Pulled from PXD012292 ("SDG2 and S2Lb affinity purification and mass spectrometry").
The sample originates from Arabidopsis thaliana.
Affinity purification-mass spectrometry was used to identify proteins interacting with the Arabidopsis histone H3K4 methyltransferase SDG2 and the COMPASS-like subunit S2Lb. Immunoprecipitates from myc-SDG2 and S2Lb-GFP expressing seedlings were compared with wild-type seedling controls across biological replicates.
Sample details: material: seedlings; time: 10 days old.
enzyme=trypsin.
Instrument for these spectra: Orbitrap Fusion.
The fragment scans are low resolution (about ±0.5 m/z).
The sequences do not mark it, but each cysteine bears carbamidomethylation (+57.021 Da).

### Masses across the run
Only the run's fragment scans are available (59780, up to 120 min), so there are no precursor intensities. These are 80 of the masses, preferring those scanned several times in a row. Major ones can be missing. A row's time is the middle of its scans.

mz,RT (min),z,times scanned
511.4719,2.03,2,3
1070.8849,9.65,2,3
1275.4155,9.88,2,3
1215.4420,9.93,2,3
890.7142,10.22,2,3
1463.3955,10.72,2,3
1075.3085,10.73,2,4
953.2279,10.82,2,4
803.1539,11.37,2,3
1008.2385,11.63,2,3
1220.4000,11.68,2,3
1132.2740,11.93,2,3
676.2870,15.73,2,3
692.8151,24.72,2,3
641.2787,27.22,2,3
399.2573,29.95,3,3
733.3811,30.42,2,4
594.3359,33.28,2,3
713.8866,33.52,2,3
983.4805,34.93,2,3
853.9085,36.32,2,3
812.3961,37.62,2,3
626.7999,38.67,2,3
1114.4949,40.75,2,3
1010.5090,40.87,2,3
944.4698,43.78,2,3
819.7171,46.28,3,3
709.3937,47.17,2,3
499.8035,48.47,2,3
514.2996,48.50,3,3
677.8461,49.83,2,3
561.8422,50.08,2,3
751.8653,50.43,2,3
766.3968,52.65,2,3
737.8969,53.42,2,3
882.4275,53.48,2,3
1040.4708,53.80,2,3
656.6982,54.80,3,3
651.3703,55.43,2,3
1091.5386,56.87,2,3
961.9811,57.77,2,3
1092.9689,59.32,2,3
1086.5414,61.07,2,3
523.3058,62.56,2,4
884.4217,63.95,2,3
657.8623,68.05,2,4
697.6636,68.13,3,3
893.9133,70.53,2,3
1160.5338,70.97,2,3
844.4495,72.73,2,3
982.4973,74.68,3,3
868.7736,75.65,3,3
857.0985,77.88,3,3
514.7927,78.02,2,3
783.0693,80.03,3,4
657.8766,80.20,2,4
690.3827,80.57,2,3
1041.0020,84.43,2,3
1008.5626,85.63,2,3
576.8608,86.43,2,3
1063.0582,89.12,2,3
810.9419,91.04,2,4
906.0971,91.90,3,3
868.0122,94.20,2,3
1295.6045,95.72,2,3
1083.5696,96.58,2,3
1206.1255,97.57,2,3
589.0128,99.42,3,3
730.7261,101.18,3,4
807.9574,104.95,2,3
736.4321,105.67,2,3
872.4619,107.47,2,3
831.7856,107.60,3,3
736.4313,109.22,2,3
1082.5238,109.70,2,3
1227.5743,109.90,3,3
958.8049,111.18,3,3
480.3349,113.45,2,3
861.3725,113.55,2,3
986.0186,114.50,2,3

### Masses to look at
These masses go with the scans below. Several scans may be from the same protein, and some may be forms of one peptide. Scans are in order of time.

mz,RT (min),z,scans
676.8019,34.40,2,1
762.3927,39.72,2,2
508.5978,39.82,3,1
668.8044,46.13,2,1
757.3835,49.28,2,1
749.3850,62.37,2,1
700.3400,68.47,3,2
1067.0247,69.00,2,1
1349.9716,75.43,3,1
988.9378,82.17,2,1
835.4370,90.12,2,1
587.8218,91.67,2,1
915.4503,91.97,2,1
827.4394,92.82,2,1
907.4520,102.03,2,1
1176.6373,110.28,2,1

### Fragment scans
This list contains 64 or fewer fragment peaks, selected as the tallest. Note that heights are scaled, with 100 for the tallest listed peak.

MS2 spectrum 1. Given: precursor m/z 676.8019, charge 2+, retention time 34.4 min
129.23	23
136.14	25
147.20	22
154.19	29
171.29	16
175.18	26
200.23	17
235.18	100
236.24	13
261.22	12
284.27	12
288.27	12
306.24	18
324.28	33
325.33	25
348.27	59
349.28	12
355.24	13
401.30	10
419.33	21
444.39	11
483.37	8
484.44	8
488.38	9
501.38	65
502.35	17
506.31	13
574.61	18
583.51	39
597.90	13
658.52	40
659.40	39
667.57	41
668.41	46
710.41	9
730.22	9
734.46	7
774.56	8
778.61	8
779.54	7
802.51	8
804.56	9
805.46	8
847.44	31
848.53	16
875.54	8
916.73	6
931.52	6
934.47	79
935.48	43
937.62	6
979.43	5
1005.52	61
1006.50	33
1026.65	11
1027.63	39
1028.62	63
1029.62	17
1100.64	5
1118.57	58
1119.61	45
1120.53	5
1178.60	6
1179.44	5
Suggested sequence: SM(+15.99)LASWCPQEK
Conf.: 99%
Ion assignments:
- b2, 235.18
- y7, 934.47
- y4, 501.38
- y8, 1005.52
- b3, 348.27
- y9, 1118.57
- y9 isotope, 1119.61
- y7 isotope, 935.48
- parent-H2O++, 667.57
- y8 isotope, 1006.50
- y6, 847.44
- y1-H2O, 129.23
- y1, 147.20
- b4, 419.33
- y4 isotope, 502.35
- y6 isotope, 848.53
- b5, 506.31
- b4-H2O, 401.30
- b5-H2O, 488.38
- y4-H2O, 483.37
- b8-H2O, 931.52
- a10, 1178.60
- y9-H2O, 1100.64

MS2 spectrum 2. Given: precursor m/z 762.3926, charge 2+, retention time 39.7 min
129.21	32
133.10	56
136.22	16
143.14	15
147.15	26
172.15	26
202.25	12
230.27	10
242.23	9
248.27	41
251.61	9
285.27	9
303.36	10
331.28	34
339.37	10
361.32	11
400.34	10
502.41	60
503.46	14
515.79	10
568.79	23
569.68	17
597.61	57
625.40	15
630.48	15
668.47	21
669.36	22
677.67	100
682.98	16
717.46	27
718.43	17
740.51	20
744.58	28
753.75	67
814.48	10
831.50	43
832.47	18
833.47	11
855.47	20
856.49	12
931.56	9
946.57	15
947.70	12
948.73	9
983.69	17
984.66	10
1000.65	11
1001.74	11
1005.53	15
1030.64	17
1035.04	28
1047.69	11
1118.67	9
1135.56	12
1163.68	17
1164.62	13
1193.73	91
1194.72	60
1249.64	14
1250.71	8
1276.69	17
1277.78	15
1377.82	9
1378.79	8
Suggested sequence: GLCPLKDESYLTK
Conf.: 99%
Ion assignments:
- y11++, 677.67
- y10, 1193.73
- parent-H2O++, 753.75
- y10 isotope, 1194.72
- y10++, 597.61
- y2, 248.27
- b3, 331.28
- y1-H2O, 129.21
- y1, 147.15
- b6, 669.36
- y6, 740.51
- y7, 855.47
- y8, 983.69
- b10, 1163.68
- b11, 1276.69
- immonium Y, 136.22
- b11 isotope, 1277.78
- a2, 143.14
- b10 isotope, 1164.62
- y7 isotope, 856.49
- y3, 361.32
- b9, 1000.65
- y2-H2O, 230.27
- a3, 303.36
- a4, 400.34
- y8 isotope, 984.66
- b12, 1377.82
- b12 isotope, 1378.79

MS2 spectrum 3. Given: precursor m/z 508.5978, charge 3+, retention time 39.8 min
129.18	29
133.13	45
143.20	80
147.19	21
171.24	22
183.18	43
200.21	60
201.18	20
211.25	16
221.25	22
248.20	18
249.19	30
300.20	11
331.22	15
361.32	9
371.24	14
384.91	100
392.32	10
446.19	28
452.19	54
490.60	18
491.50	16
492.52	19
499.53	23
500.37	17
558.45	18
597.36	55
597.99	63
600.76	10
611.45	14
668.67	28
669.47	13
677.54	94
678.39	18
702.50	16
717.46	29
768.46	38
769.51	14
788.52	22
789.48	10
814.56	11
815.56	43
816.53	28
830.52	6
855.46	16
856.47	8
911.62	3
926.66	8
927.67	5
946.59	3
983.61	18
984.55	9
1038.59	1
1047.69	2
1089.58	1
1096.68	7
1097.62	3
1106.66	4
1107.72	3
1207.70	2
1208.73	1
The same neutral mass as scan 2, in a different charge state and at about the same time. Shared peaks include scan 2's b3, y1, y2, y3, y7, y8, y10++ and y11++.
Suggested sequence: GLCPLKDESYLTK
Conf.: 99%
Ion assignments:
- y11++, 677.54
- a2, 143.20
- y10++, 597.36
- y11+++, 452.19
- y1-H2O, 129.18
- b2, 171.24
- y1, 147.19
- y8++, 492.52
- y8, 983.61
- y2, 248.20
- y7, 855.46
- b3, 331.22
- y5, 611.45
- y8 isotope, 984.55
- y3, 361.32
- y7 isotope, 856.47
- y9, 1096.68
- y9 isotope, 1097.62

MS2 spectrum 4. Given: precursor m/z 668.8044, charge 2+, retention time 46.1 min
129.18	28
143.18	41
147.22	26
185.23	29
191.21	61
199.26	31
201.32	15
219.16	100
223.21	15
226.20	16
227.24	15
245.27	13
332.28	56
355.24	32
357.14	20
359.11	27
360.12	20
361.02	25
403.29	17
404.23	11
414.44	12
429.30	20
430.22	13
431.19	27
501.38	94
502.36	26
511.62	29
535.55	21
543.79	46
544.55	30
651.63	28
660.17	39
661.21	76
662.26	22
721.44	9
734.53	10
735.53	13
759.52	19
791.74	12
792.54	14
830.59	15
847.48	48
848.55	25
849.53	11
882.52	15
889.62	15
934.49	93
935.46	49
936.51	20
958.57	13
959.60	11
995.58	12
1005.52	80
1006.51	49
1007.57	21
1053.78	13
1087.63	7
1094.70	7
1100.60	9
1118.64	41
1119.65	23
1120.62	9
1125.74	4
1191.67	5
Relative to scan 1, the neutral mass is about 16.00 Da lighter. Recurring here: scan 1's y1, y4, y6, y7, y8 and y9. Moved by the same mass: that scan's b2 to 219.16, b3 to 332.28, b4 to 403.29.
Suggested sequence: SMLASWCPQEK
Conf.: 99%
Ion assignments:
- b2, 219.16
- y4, 501.38
- y7, 934.49
- y8, 1005.52
- y5, 661.21
- a2, 191.21
- b3, 332.28
- y7 isotope, 935.46
- y8 isotope, 1006.51
- y6, 847.48
- y9, 1118.64
- parent-H2O++, 660.17
- y1-H2O, 129.18
- y1, 147.22
- y4 isotope, 502.36
- y6 isotope, 848.55
- y9 isotope, 1119.65
- y5 isotope, 662.26
- b4, 403.29
- y9-H2O, 1100.60

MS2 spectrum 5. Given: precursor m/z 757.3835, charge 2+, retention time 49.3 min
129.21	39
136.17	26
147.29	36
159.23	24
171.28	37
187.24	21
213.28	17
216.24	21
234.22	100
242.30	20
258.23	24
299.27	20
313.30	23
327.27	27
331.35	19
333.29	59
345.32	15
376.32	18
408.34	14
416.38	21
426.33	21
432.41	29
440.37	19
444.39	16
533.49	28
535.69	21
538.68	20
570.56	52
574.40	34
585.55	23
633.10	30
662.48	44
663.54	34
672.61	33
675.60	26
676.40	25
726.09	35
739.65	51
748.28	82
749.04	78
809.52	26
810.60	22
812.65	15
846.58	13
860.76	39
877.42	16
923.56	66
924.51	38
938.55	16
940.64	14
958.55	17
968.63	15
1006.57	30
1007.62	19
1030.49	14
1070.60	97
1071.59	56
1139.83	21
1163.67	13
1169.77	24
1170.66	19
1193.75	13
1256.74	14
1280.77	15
Suggested sequence: LGSSVM(+15.99)NFETVVSK
Conf.: 99%
Ion assignments:
- y2, 234.22
- y9, 1070.60
- parent-H2O++, 748.28
- y8, 923.56
- y3, 333.29
- y9 isotope, 1071.59
- y6, 662.48
- y1-H2O, 129.21
- y8 isotope, 924.51
- b2, 171.28
- y1, 147.29
- y12++, 672.61
- y4, 432.41
- y5, 533.49
- b4-H2O, 327.27
- y7, 809.52
- b3, 258.23
- y10, 1169.77
- y10++, 585.55
- a5, 416.38
- y2-H2O, 216.24
- b5-H2O, 426.33
- y10 isotope, 1170.66
- b5, 444.39
- b4, 345.32
- b12, 1280.77
- y11, 1256.74
- b11-H2O, 1163.67

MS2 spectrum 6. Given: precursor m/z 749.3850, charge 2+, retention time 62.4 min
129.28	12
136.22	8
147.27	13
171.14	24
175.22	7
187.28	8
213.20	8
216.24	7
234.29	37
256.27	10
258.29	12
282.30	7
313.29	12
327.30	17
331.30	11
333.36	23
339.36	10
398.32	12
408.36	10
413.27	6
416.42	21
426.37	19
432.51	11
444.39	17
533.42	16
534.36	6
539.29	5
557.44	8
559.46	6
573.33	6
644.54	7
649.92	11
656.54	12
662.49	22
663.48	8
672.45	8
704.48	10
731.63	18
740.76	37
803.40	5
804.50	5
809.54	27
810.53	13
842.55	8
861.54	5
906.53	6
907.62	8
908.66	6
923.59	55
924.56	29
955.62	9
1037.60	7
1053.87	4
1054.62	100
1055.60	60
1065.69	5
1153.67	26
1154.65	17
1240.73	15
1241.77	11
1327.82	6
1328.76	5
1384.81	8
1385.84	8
Against scan 5, the neutral mass is about 16.00 Da lighter. Shared peaks include scan 5's y1, y2, y3, y4, y5, y6, y7 and y8. Moved by the same mass: that scan's y9 to 1054.62, y10 to 1153.67, y11 to 1240.73.
Suggested sequence: LGSSVMNFETVVSK
Conf.: 99%
Ion assignments:
- y9, 1054.62
- y9 isotope, 1055.60
- y8, 923.59
- y2, 234.29
- parent-H2O++, 740.76
- y8 isotope, 924.56
- y7, 809.54
- y10, 1153.67
- b2, 171.14
- y3, 333.36
- y6, 662.49
- a5, 416.42
- b5-H2O, 426.37
- b5, 444.39
- y10 isotope, 1154.65
- b4-H2O, 327.30
- y5, 533.42
- y11, 1240.73
- y7 isotope, 810.53
- y1, 147.27
- b3, 258.29
- y1-H2O, 129.28
- y4, 432.51
- y11 isotope, 1241.77
- b7-NH3, 672.45
- y13, 1384.81
- y6 isotope, 663.48
- b6-H2O, 557.44
- y13 isotope, 1385.84
- y9-NH3, 1037.60
- y2-H2O, 216.24
- y6-H2O, 644.54
- y12, 1327.82
- y8-NH3, 906.53
- y5 isotope, 534.36
- y12 isotope, 1328.76

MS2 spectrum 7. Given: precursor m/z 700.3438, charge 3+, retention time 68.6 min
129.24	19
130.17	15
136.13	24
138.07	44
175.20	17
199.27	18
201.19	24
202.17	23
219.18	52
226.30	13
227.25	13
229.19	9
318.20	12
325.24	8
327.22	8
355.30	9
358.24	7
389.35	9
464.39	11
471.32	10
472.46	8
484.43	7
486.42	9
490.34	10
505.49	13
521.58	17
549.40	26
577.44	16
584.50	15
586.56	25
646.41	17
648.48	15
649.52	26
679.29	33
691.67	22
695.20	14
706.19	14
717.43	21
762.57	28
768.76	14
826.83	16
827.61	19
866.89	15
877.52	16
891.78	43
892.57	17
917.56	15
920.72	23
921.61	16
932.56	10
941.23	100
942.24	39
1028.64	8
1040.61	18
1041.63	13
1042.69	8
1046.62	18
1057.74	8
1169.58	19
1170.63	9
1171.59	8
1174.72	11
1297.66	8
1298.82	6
Suggested sequence: AM(+15.99)VEELLKEYDNVCTLR
Conf.: 99%
Ion assignments:
- y15++, 941.23
- b2, 219.18
- y14++, 891.78
- y6 or y12++, 762.57
- y4, 549.40
- y10++, 649.52
- b2-H2O, 201.19
- immonium Y, 136.13
- b12-H2O++, 717.43
- y9, 1169.58
- y8, 1040.61
- y1, 175.20
- y7, 877.52
- y5, 648.48
- y11++, 706.19
- b3, 318.20
- y11+++, 471.32
- y9 isotope, 1170.63
- y3, 389.35
- y10, 1297.66
- y10 isotope, 1298.82

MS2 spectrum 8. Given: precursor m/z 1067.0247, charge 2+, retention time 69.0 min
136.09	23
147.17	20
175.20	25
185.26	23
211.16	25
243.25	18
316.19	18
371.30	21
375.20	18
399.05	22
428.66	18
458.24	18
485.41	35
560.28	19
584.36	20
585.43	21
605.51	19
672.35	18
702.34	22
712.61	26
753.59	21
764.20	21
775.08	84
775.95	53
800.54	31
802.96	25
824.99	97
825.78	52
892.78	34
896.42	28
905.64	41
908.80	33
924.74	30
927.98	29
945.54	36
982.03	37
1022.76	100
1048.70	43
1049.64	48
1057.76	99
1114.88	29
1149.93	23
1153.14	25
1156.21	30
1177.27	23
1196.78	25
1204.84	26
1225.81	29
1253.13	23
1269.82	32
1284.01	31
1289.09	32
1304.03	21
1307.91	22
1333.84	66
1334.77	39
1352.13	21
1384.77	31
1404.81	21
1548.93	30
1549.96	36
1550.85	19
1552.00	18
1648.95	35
Suggested sequence: VLSANPM(+15.99)APLNIECLM(+15.99)AEK
Conf.: 90%
Ion assignments:
- parent-H2O++, 1057.76
- y14++, 824.99
- y11, 1333.84
- y11 isotope, 1334.77
- b5, 485.41
- y14, 1648.95
- b8, 800.54
- y7, 896.42
- b7-NH3, 712.61
- a2, 185.26
- b4, 371.30
- y12, 1404.81
- y1, 147.17

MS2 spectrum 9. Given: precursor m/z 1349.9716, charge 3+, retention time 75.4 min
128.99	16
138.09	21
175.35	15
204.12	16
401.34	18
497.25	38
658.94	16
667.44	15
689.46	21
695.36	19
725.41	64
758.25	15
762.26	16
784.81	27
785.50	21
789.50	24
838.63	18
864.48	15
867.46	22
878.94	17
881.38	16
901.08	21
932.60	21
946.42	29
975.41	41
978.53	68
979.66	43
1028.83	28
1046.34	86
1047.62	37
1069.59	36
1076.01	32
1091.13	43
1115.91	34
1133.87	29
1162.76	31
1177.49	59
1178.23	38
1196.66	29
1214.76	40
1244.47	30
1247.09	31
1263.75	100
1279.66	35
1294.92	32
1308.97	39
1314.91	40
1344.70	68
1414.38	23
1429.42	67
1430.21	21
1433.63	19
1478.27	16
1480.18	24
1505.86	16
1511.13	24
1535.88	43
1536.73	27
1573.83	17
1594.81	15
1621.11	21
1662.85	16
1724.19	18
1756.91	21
Suggested sequence: FIHVSTDEVYGETDEDALVGNHEASQLLPTNPYSATK
Conf.: 90%
Ion assignments:
- y9, 978.53
- y27++, 1429.42
- y9 isotope, 979.66
- b28++, 1535.88
- b22++ or b33+++, 1214.76
- b24++, 1314.91
- b4, 497.25
- b23++, 1279.66
- y28++, 1511.13
- b12++, 689.46
- y16, 1756.91
- y16++, 878.94
- y7-H2O, 762.26
- y8, 881.38
- y1-H2O, 128.99
- y8-NH3, 864.48

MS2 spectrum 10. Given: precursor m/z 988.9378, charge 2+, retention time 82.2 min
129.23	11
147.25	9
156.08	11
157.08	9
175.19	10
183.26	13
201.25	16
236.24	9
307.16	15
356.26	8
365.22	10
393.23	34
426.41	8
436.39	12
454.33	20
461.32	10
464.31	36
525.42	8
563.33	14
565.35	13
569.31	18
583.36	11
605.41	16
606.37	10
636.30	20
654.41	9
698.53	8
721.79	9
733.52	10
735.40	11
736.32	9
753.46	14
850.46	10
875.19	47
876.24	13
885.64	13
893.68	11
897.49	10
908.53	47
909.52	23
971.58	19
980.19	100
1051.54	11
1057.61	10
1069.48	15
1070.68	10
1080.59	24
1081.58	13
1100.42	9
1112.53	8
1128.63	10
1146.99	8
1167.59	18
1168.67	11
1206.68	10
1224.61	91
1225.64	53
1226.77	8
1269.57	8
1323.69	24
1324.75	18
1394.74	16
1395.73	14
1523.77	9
Suggested sequence: (+42.01)-WPGAEAVGSGDPLEDFCK
Conf.: 80%
Ion assignments:
- parent-H2O++, 980.19
- y11, 1224.61
- y11 isotope, 1225.64
- y7, 908.53
- y17++, 875.19
- y9, 1080.59
- y12, 1323.69
- y7 isotope, 909.52
- b6-H2O, 636.30
- y3 or b4, 454.33
- y10, 1167.59
- y12 isotope, 1324.75
- y4, 569.31
- y13, 1394.74
- a1, 201.25
- y2, 307.16
- b11, 1069.48
- b7, 753.46
- y13 isotope, 1395.73
- b5-H2O, 565.35
- y9 isotope, 1081.58
- b4-H2O or y3-H2O, 436.39
- b7-H2O, 735.40
- b11-H2O, 1051.54
- b5, 583.36
- y1-H2O, 129.23
- y10 isotope, 1168.67
- b9, 897.49
- b3-H2O, 365.22
- b11 isotope, 1070.68
- y1, 147.25
- y14 or b15, 1523.77
- b6, 654.41
- a4, 426.41

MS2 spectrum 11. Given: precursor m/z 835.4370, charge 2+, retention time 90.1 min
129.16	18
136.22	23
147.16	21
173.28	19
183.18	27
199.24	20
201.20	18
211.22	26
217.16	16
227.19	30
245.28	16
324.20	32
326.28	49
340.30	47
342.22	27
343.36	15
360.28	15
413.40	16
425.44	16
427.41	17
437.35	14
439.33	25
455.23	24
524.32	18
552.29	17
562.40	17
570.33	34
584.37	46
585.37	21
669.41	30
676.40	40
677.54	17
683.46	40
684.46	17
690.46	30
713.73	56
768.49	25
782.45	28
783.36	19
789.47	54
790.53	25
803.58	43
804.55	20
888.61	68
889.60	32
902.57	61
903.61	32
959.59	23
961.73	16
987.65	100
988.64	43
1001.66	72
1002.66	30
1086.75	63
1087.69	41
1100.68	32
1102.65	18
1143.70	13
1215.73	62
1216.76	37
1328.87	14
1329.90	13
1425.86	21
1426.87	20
Suggested sequence: (+42.01)-DSPLEVVVLNDSGGVK
Conf.: 80%
Ion assignments:
- y10, 987.65
- y9, 888.61
- y11, 1086.75
- y12, 1215.73
- y14++, 713.73
- y8, 789.47
- b5, 584.37
- y10 isotope, 988.64
- y11 isotope, 1087.69
- b6, 683.46
- y7, 676.40
- y12 isotope, 1216.76
- b3-H2O, 324.20
- y9 isotope, 889.60
- b2-H2O, 227.19
- b7, 782.45
- b3, 342.22
- y8 isotope, 790.53
- b4, 455.23
- y14, 1425.86
- y1, 147.16
- b5 isotope, 585.37
- y14 isotope, 1426.87
- y1-H2O, 129.16
- y7 isotope, 677.54
- b6 isotope, 684.46
- a4, 427.41
- y6, 562.40
- b2, 245.28
- a2, 217.16
- y4, 360.28
- b4-H2O, 437.35
- y13, 1328.87
- y13 isotope, 1329.90

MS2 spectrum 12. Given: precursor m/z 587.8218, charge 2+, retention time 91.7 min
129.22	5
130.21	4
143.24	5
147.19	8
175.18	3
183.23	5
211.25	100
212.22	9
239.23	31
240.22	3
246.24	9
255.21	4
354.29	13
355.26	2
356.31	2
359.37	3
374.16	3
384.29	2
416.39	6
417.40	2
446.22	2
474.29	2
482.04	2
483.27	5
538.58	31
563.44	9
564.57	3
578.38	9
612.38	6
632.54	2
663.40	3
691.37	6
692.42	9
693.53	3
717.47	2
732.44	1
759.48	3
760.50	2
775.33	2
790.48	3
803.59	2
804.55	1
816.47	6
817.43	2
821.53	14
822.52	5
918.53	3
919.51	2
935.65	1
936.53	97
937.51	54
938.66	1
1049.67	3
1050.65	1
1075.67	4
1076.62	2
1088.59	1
Suggested sequence: (+26.02)-VLDEEFGIVK
Conf.: 75%
Ion assignments:
- a2, 211.25
- y8, 936.53
- y8 isotope, 937.51
- b2, 239.23
- y7, 821.53
- b3, 354.29
- y2, 246.24
- y6, 692.42
- y5, 563.44
- parent-H2O++, 578.38
- y1, 147.19
- b7, 816.47
- b5, 612.38
- y4, 416.39
- b4, 483.27
- y7 isotope, 822.52
- y1-H2O, 129.22
- y5 isotope, 564.57
- y8-H2O, 918.53
- y6 isotope, 693.53
- y9, 1049.67
- y3, 359.37
- b6, 759.48
- b7 isotope, 817.43
- b3 isotope, 355.26
- y7-H2O, 803.59
- y4 isotope, 417.40
- y9 isotope, 1050.65

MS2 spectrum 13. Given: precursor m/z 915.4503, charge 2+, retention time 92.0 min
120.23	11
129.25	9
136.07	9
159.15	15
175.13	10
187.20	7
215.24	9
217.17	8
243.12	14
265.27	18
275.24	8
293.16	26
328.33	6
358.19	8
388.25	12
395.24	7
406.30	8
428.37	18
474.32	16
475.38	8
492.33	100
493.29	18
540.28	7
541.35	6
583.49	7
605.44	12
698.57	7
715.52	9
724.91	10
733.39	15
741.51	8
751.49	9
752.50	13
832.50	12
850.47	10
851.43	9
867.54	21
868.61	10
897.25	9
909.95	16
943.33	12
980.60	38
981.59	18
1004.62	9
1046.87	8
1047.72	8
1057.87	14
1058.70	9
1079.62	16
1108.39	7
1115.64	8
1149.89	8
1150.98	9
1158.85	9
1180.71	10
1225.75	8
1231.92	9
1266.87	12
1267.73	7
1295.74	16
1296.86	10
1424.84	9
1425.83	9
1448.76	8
Suggested sequence: EYLEDTVIDFIPTM(+15.99)K
Conf.: 99%
Ion assignments:
- y4, 492.33
- y8, 980.60
- b2, 293.16
- y7, 867.54
- a2, 265.27
- y8 isotope, 981.59
- y4 isotope, 493.29
- y4-H2O, 474.32
- y11, 1295.74
- y9, 1079.62
- b6-H2O, 733.39
- y6, 752.50
- y5, 605.44
- b3-H2O, 388.25
- b7-H2O, 832.50
- immonium F, 120.23
- y7 isotope, 868.61
- b7, 850.47
- y11 isotope, 1296.86
- y10, 1180.71
- b6, 751.49
- y12, 1424.84
- y12 isotope, 1425.83
- y1-H2O, 129.25
- immonium Y, 136.07
- b10, 1225.75
- b2-H2O, 275.24
- b3, 406.30
- y3, 395.24
- y9++, 540.28

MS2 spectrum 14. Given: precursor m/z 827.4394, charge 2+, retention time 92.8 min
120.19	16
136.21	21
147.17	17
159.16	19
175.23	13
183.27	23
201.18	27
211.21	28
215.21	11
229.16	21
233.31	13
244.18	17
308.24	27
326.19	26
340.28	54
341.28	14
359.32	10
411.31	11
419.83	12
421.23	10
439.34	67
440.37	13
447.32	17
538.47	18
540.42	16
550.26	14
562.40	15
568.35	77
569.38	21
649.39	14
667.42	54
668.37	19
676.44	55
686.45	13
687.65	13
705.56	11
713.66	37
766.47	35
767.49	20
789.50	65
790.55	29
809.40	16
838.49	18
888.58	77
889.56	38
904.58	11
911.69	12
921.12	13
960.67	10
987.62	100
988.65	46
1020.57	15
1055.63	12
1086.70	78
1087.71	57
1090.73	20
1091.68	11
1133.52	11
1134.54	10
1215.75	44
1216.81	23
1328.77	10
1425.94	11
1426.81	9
Suggested sequence: (+26.02)-DSPLEVVVLNDSGGVK
Conf.: 75%
Ion assignments:
- y10, 987.62
- y11, 1086.70
- y9, 888.58
- b5, 568.35
- b4, 439.34
- y8, 789.50
- y11 isotope, 1087.71
- y7, 676.44
- b6, 667.42
- y10 isotope, 988.65
- y12, 1215.75
- y9 isotope, 889.56
- y14++, 713.66
- b7, 766.47
- y8 isotope, 790.55
- b2-H2O, 211.21
- a2, 201.18
- b3-H2O, 308.24
- b3, 326.19
- y12 isotope, 1216.81
- b2, 229.16
- b5 isotope, 569.38
- b7 isotope, 767.49
- b6 isotope, 668.37
- y1, 147.17
- y5, 447.32
- a5, 540.42
- y6, 562.40
- b6-H2O, 649.39
- b5-H2O, 550.26
- b4 isotope, 440.37
- y14, 1425.94
- a4, 411.31
- b9-H2O, 960.67
- b4-H2O, 421.23
- y13, 1328.77
- y14 isotope, 1426.81

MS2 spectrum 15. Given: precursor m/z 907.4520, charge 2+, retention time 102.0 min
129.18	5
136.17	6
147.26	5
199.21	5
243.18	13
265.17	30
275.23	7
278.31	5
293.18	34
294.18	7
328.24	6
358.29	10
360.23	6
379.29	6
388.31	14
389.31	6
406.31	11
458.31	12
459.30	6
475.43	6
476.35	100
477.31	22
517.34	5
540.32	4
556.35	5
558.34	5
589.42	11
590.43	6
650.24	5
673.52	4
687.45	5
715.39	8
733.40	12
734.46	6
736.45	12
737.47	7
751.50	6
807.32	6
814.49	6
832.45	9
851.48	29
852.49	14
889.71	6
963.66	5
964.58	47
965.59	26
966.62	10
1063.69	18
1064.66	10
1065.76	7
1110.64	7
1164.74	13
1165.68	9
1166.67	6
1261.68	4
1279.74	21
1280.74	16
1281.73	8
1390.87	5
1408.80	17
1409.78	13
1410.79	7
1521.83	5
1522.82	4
Relative to scan 13, the neutral mass is about 16.00 Da lighter. Shared peaks include that scan's b2, b3 and b6. Moved by the same mass: that scan's y3 to 379.29, y4 to 476.35, y5 to 589.42, y6 to 736.45, y7 to 851.48.
Suggested sequence: EYLEDTVIDFIPTMK
Conf.: 99%
Ion assignments:
- y4, 476.35
- y8, 964.58
- b2, 293.18
- a2, 265.17
- y7, 851.48
- y8 isotope, 965.59
- y4 isotope, 477.31
- y11, 1279.74
- y9, 1063.69
- y12, 1408.80
- y11 isotope, 1280.74
- b3-H2O, 388.31
- y7 isotope, 852.49
- y10, 1164.74
- y12 isotope, 1409.78
- b6-H2O, 733.40
- y4-H2O, 458.31
- y6, 736.45
- b3, 406.31
- y5, 589.42
- y9 isotope, 1064.66
- b7-H2O, 832.45
- y10 isotope, 1165.68
- b2-H2O, 275.23
- b6, 751.50
- immonium Y, 136.17
- y3, 379.29
- b6-H2O isotope, 734.46
- b4-H2O, 517.34
- y2, 278.31
- y1, 147.26
- b8, 963.66
- y1-H2O, 129.18
- y13, 1521.83
- b5, 650.24
- y12-H2O, 1390.87
- y13 isotope, 1522.82
- y11-H2O, 1261.68

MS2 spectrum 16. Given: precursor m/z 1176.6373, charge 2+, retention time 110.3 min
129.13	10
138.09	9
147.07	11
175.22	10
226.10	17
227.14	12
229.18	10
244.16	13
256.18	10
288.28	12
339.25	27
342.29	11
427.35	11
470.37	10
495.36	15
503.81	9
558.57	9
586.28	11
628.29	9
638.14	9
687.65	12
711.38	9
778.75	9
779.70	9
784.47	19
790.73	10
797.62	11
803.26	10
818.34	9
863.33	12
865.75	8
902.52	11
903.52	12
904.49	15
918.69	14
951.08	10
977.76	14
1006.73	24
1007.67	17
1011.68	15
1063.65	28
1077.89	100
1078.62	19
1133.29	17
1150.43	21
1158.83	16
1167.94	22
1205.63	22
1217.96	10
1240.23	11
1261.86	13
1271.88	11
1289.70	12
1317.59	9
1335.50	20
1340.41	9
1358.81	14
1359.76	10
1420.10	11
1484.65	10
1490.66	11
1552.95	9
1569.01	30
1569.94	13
Suggested sequence: VVPQISCPISLFTYYNPILK
Conf.: 90%
Ion assignments:
- y18++, 1077.89
- y13, 1569.01
- b10-H2O, 1063.65
- parent-H2O++, 1167.94
- b7, 784.47
- y9, 1158.83
- y8, 1011.68
- y11, 1358.81
- y13 isotope, 1569.94
- y10, 1271.88
- y11 isotope, 1359.76
- y1-H2O, 129.13
- y4, 470.37

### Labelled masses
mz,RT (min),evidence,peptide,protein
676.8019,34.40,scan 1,SM(+15.99)LASWCPQEK,UGT85A1
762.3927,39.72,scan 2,GLCPLKDESYLTK,UGT85A1
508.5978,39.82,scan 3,GLCPLKDESYLTK,UGT85A1
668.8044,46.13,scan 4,SMLASWCPQEK,UGT85A1
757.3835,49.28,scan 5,LGSSVM(+15.99)NFETVVSK,UGT85A1
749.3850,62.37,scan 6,LGSSVMNFETVVSK,UGT85A1
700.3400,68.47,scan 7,AM(+15.99)VEELLKEYDNVCTLR,RHM1
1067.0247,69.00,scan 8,VLSANPM(+15.99)APLNIECLM(+15.99)AEK,HSP70-15
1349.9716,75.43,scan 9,FIHVSTDEVYGETDEDALVGNHEASQLLPTNPYSATK,RHM1
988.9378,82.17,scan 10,(+42.01)-WPGAEAVGSGDPLEDFCK (uncertain),"GAPB, if the peptide is right"
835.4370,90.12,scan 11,(+42.01)-DSPLEVVVLNDSGGVK (uncertain),"GAPB, if the peptide is right"
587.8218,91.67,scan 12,(+26.02)-VLDEEFGIVK (uncertain),"GAPB, if the peptide is right"
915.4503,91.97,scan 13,EYLEDTVIDFIPTM(+15.99)K,UGT85A1
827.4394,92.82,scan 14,(+26.02)-DSPLEVVVLNDSGGVK (uncertain),"GAPB, if the peptide is right"
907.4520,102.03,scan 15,EYLEDTVIDFIPTMK,UGT85A1
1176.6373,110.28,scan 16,VVPQISCPISLFTYYNPILK,TSA1

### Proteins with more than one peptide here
- Scans 1, 2, 3, 4, 5, 6, 13 and 15: 4 peptides of UDP-glycosyltransferase 85A1 (UGT85A1, Q9SK82). These scans cover residues 167-194, 358-368 and 467-480 of its 489 residues.
- Scans 7 and 9: 2 peptides of Trifunctional UDP-glucose 4,6-dehydratase/UDP-4-keto-6-deoxy-D-glucose 3,5-epimerase/UDP-4-keto-L-rhamnose-reductase RHM1 (RHM1, Q9SYM5). These scans cover residues 127-163 and 521-537 of its 669 residues.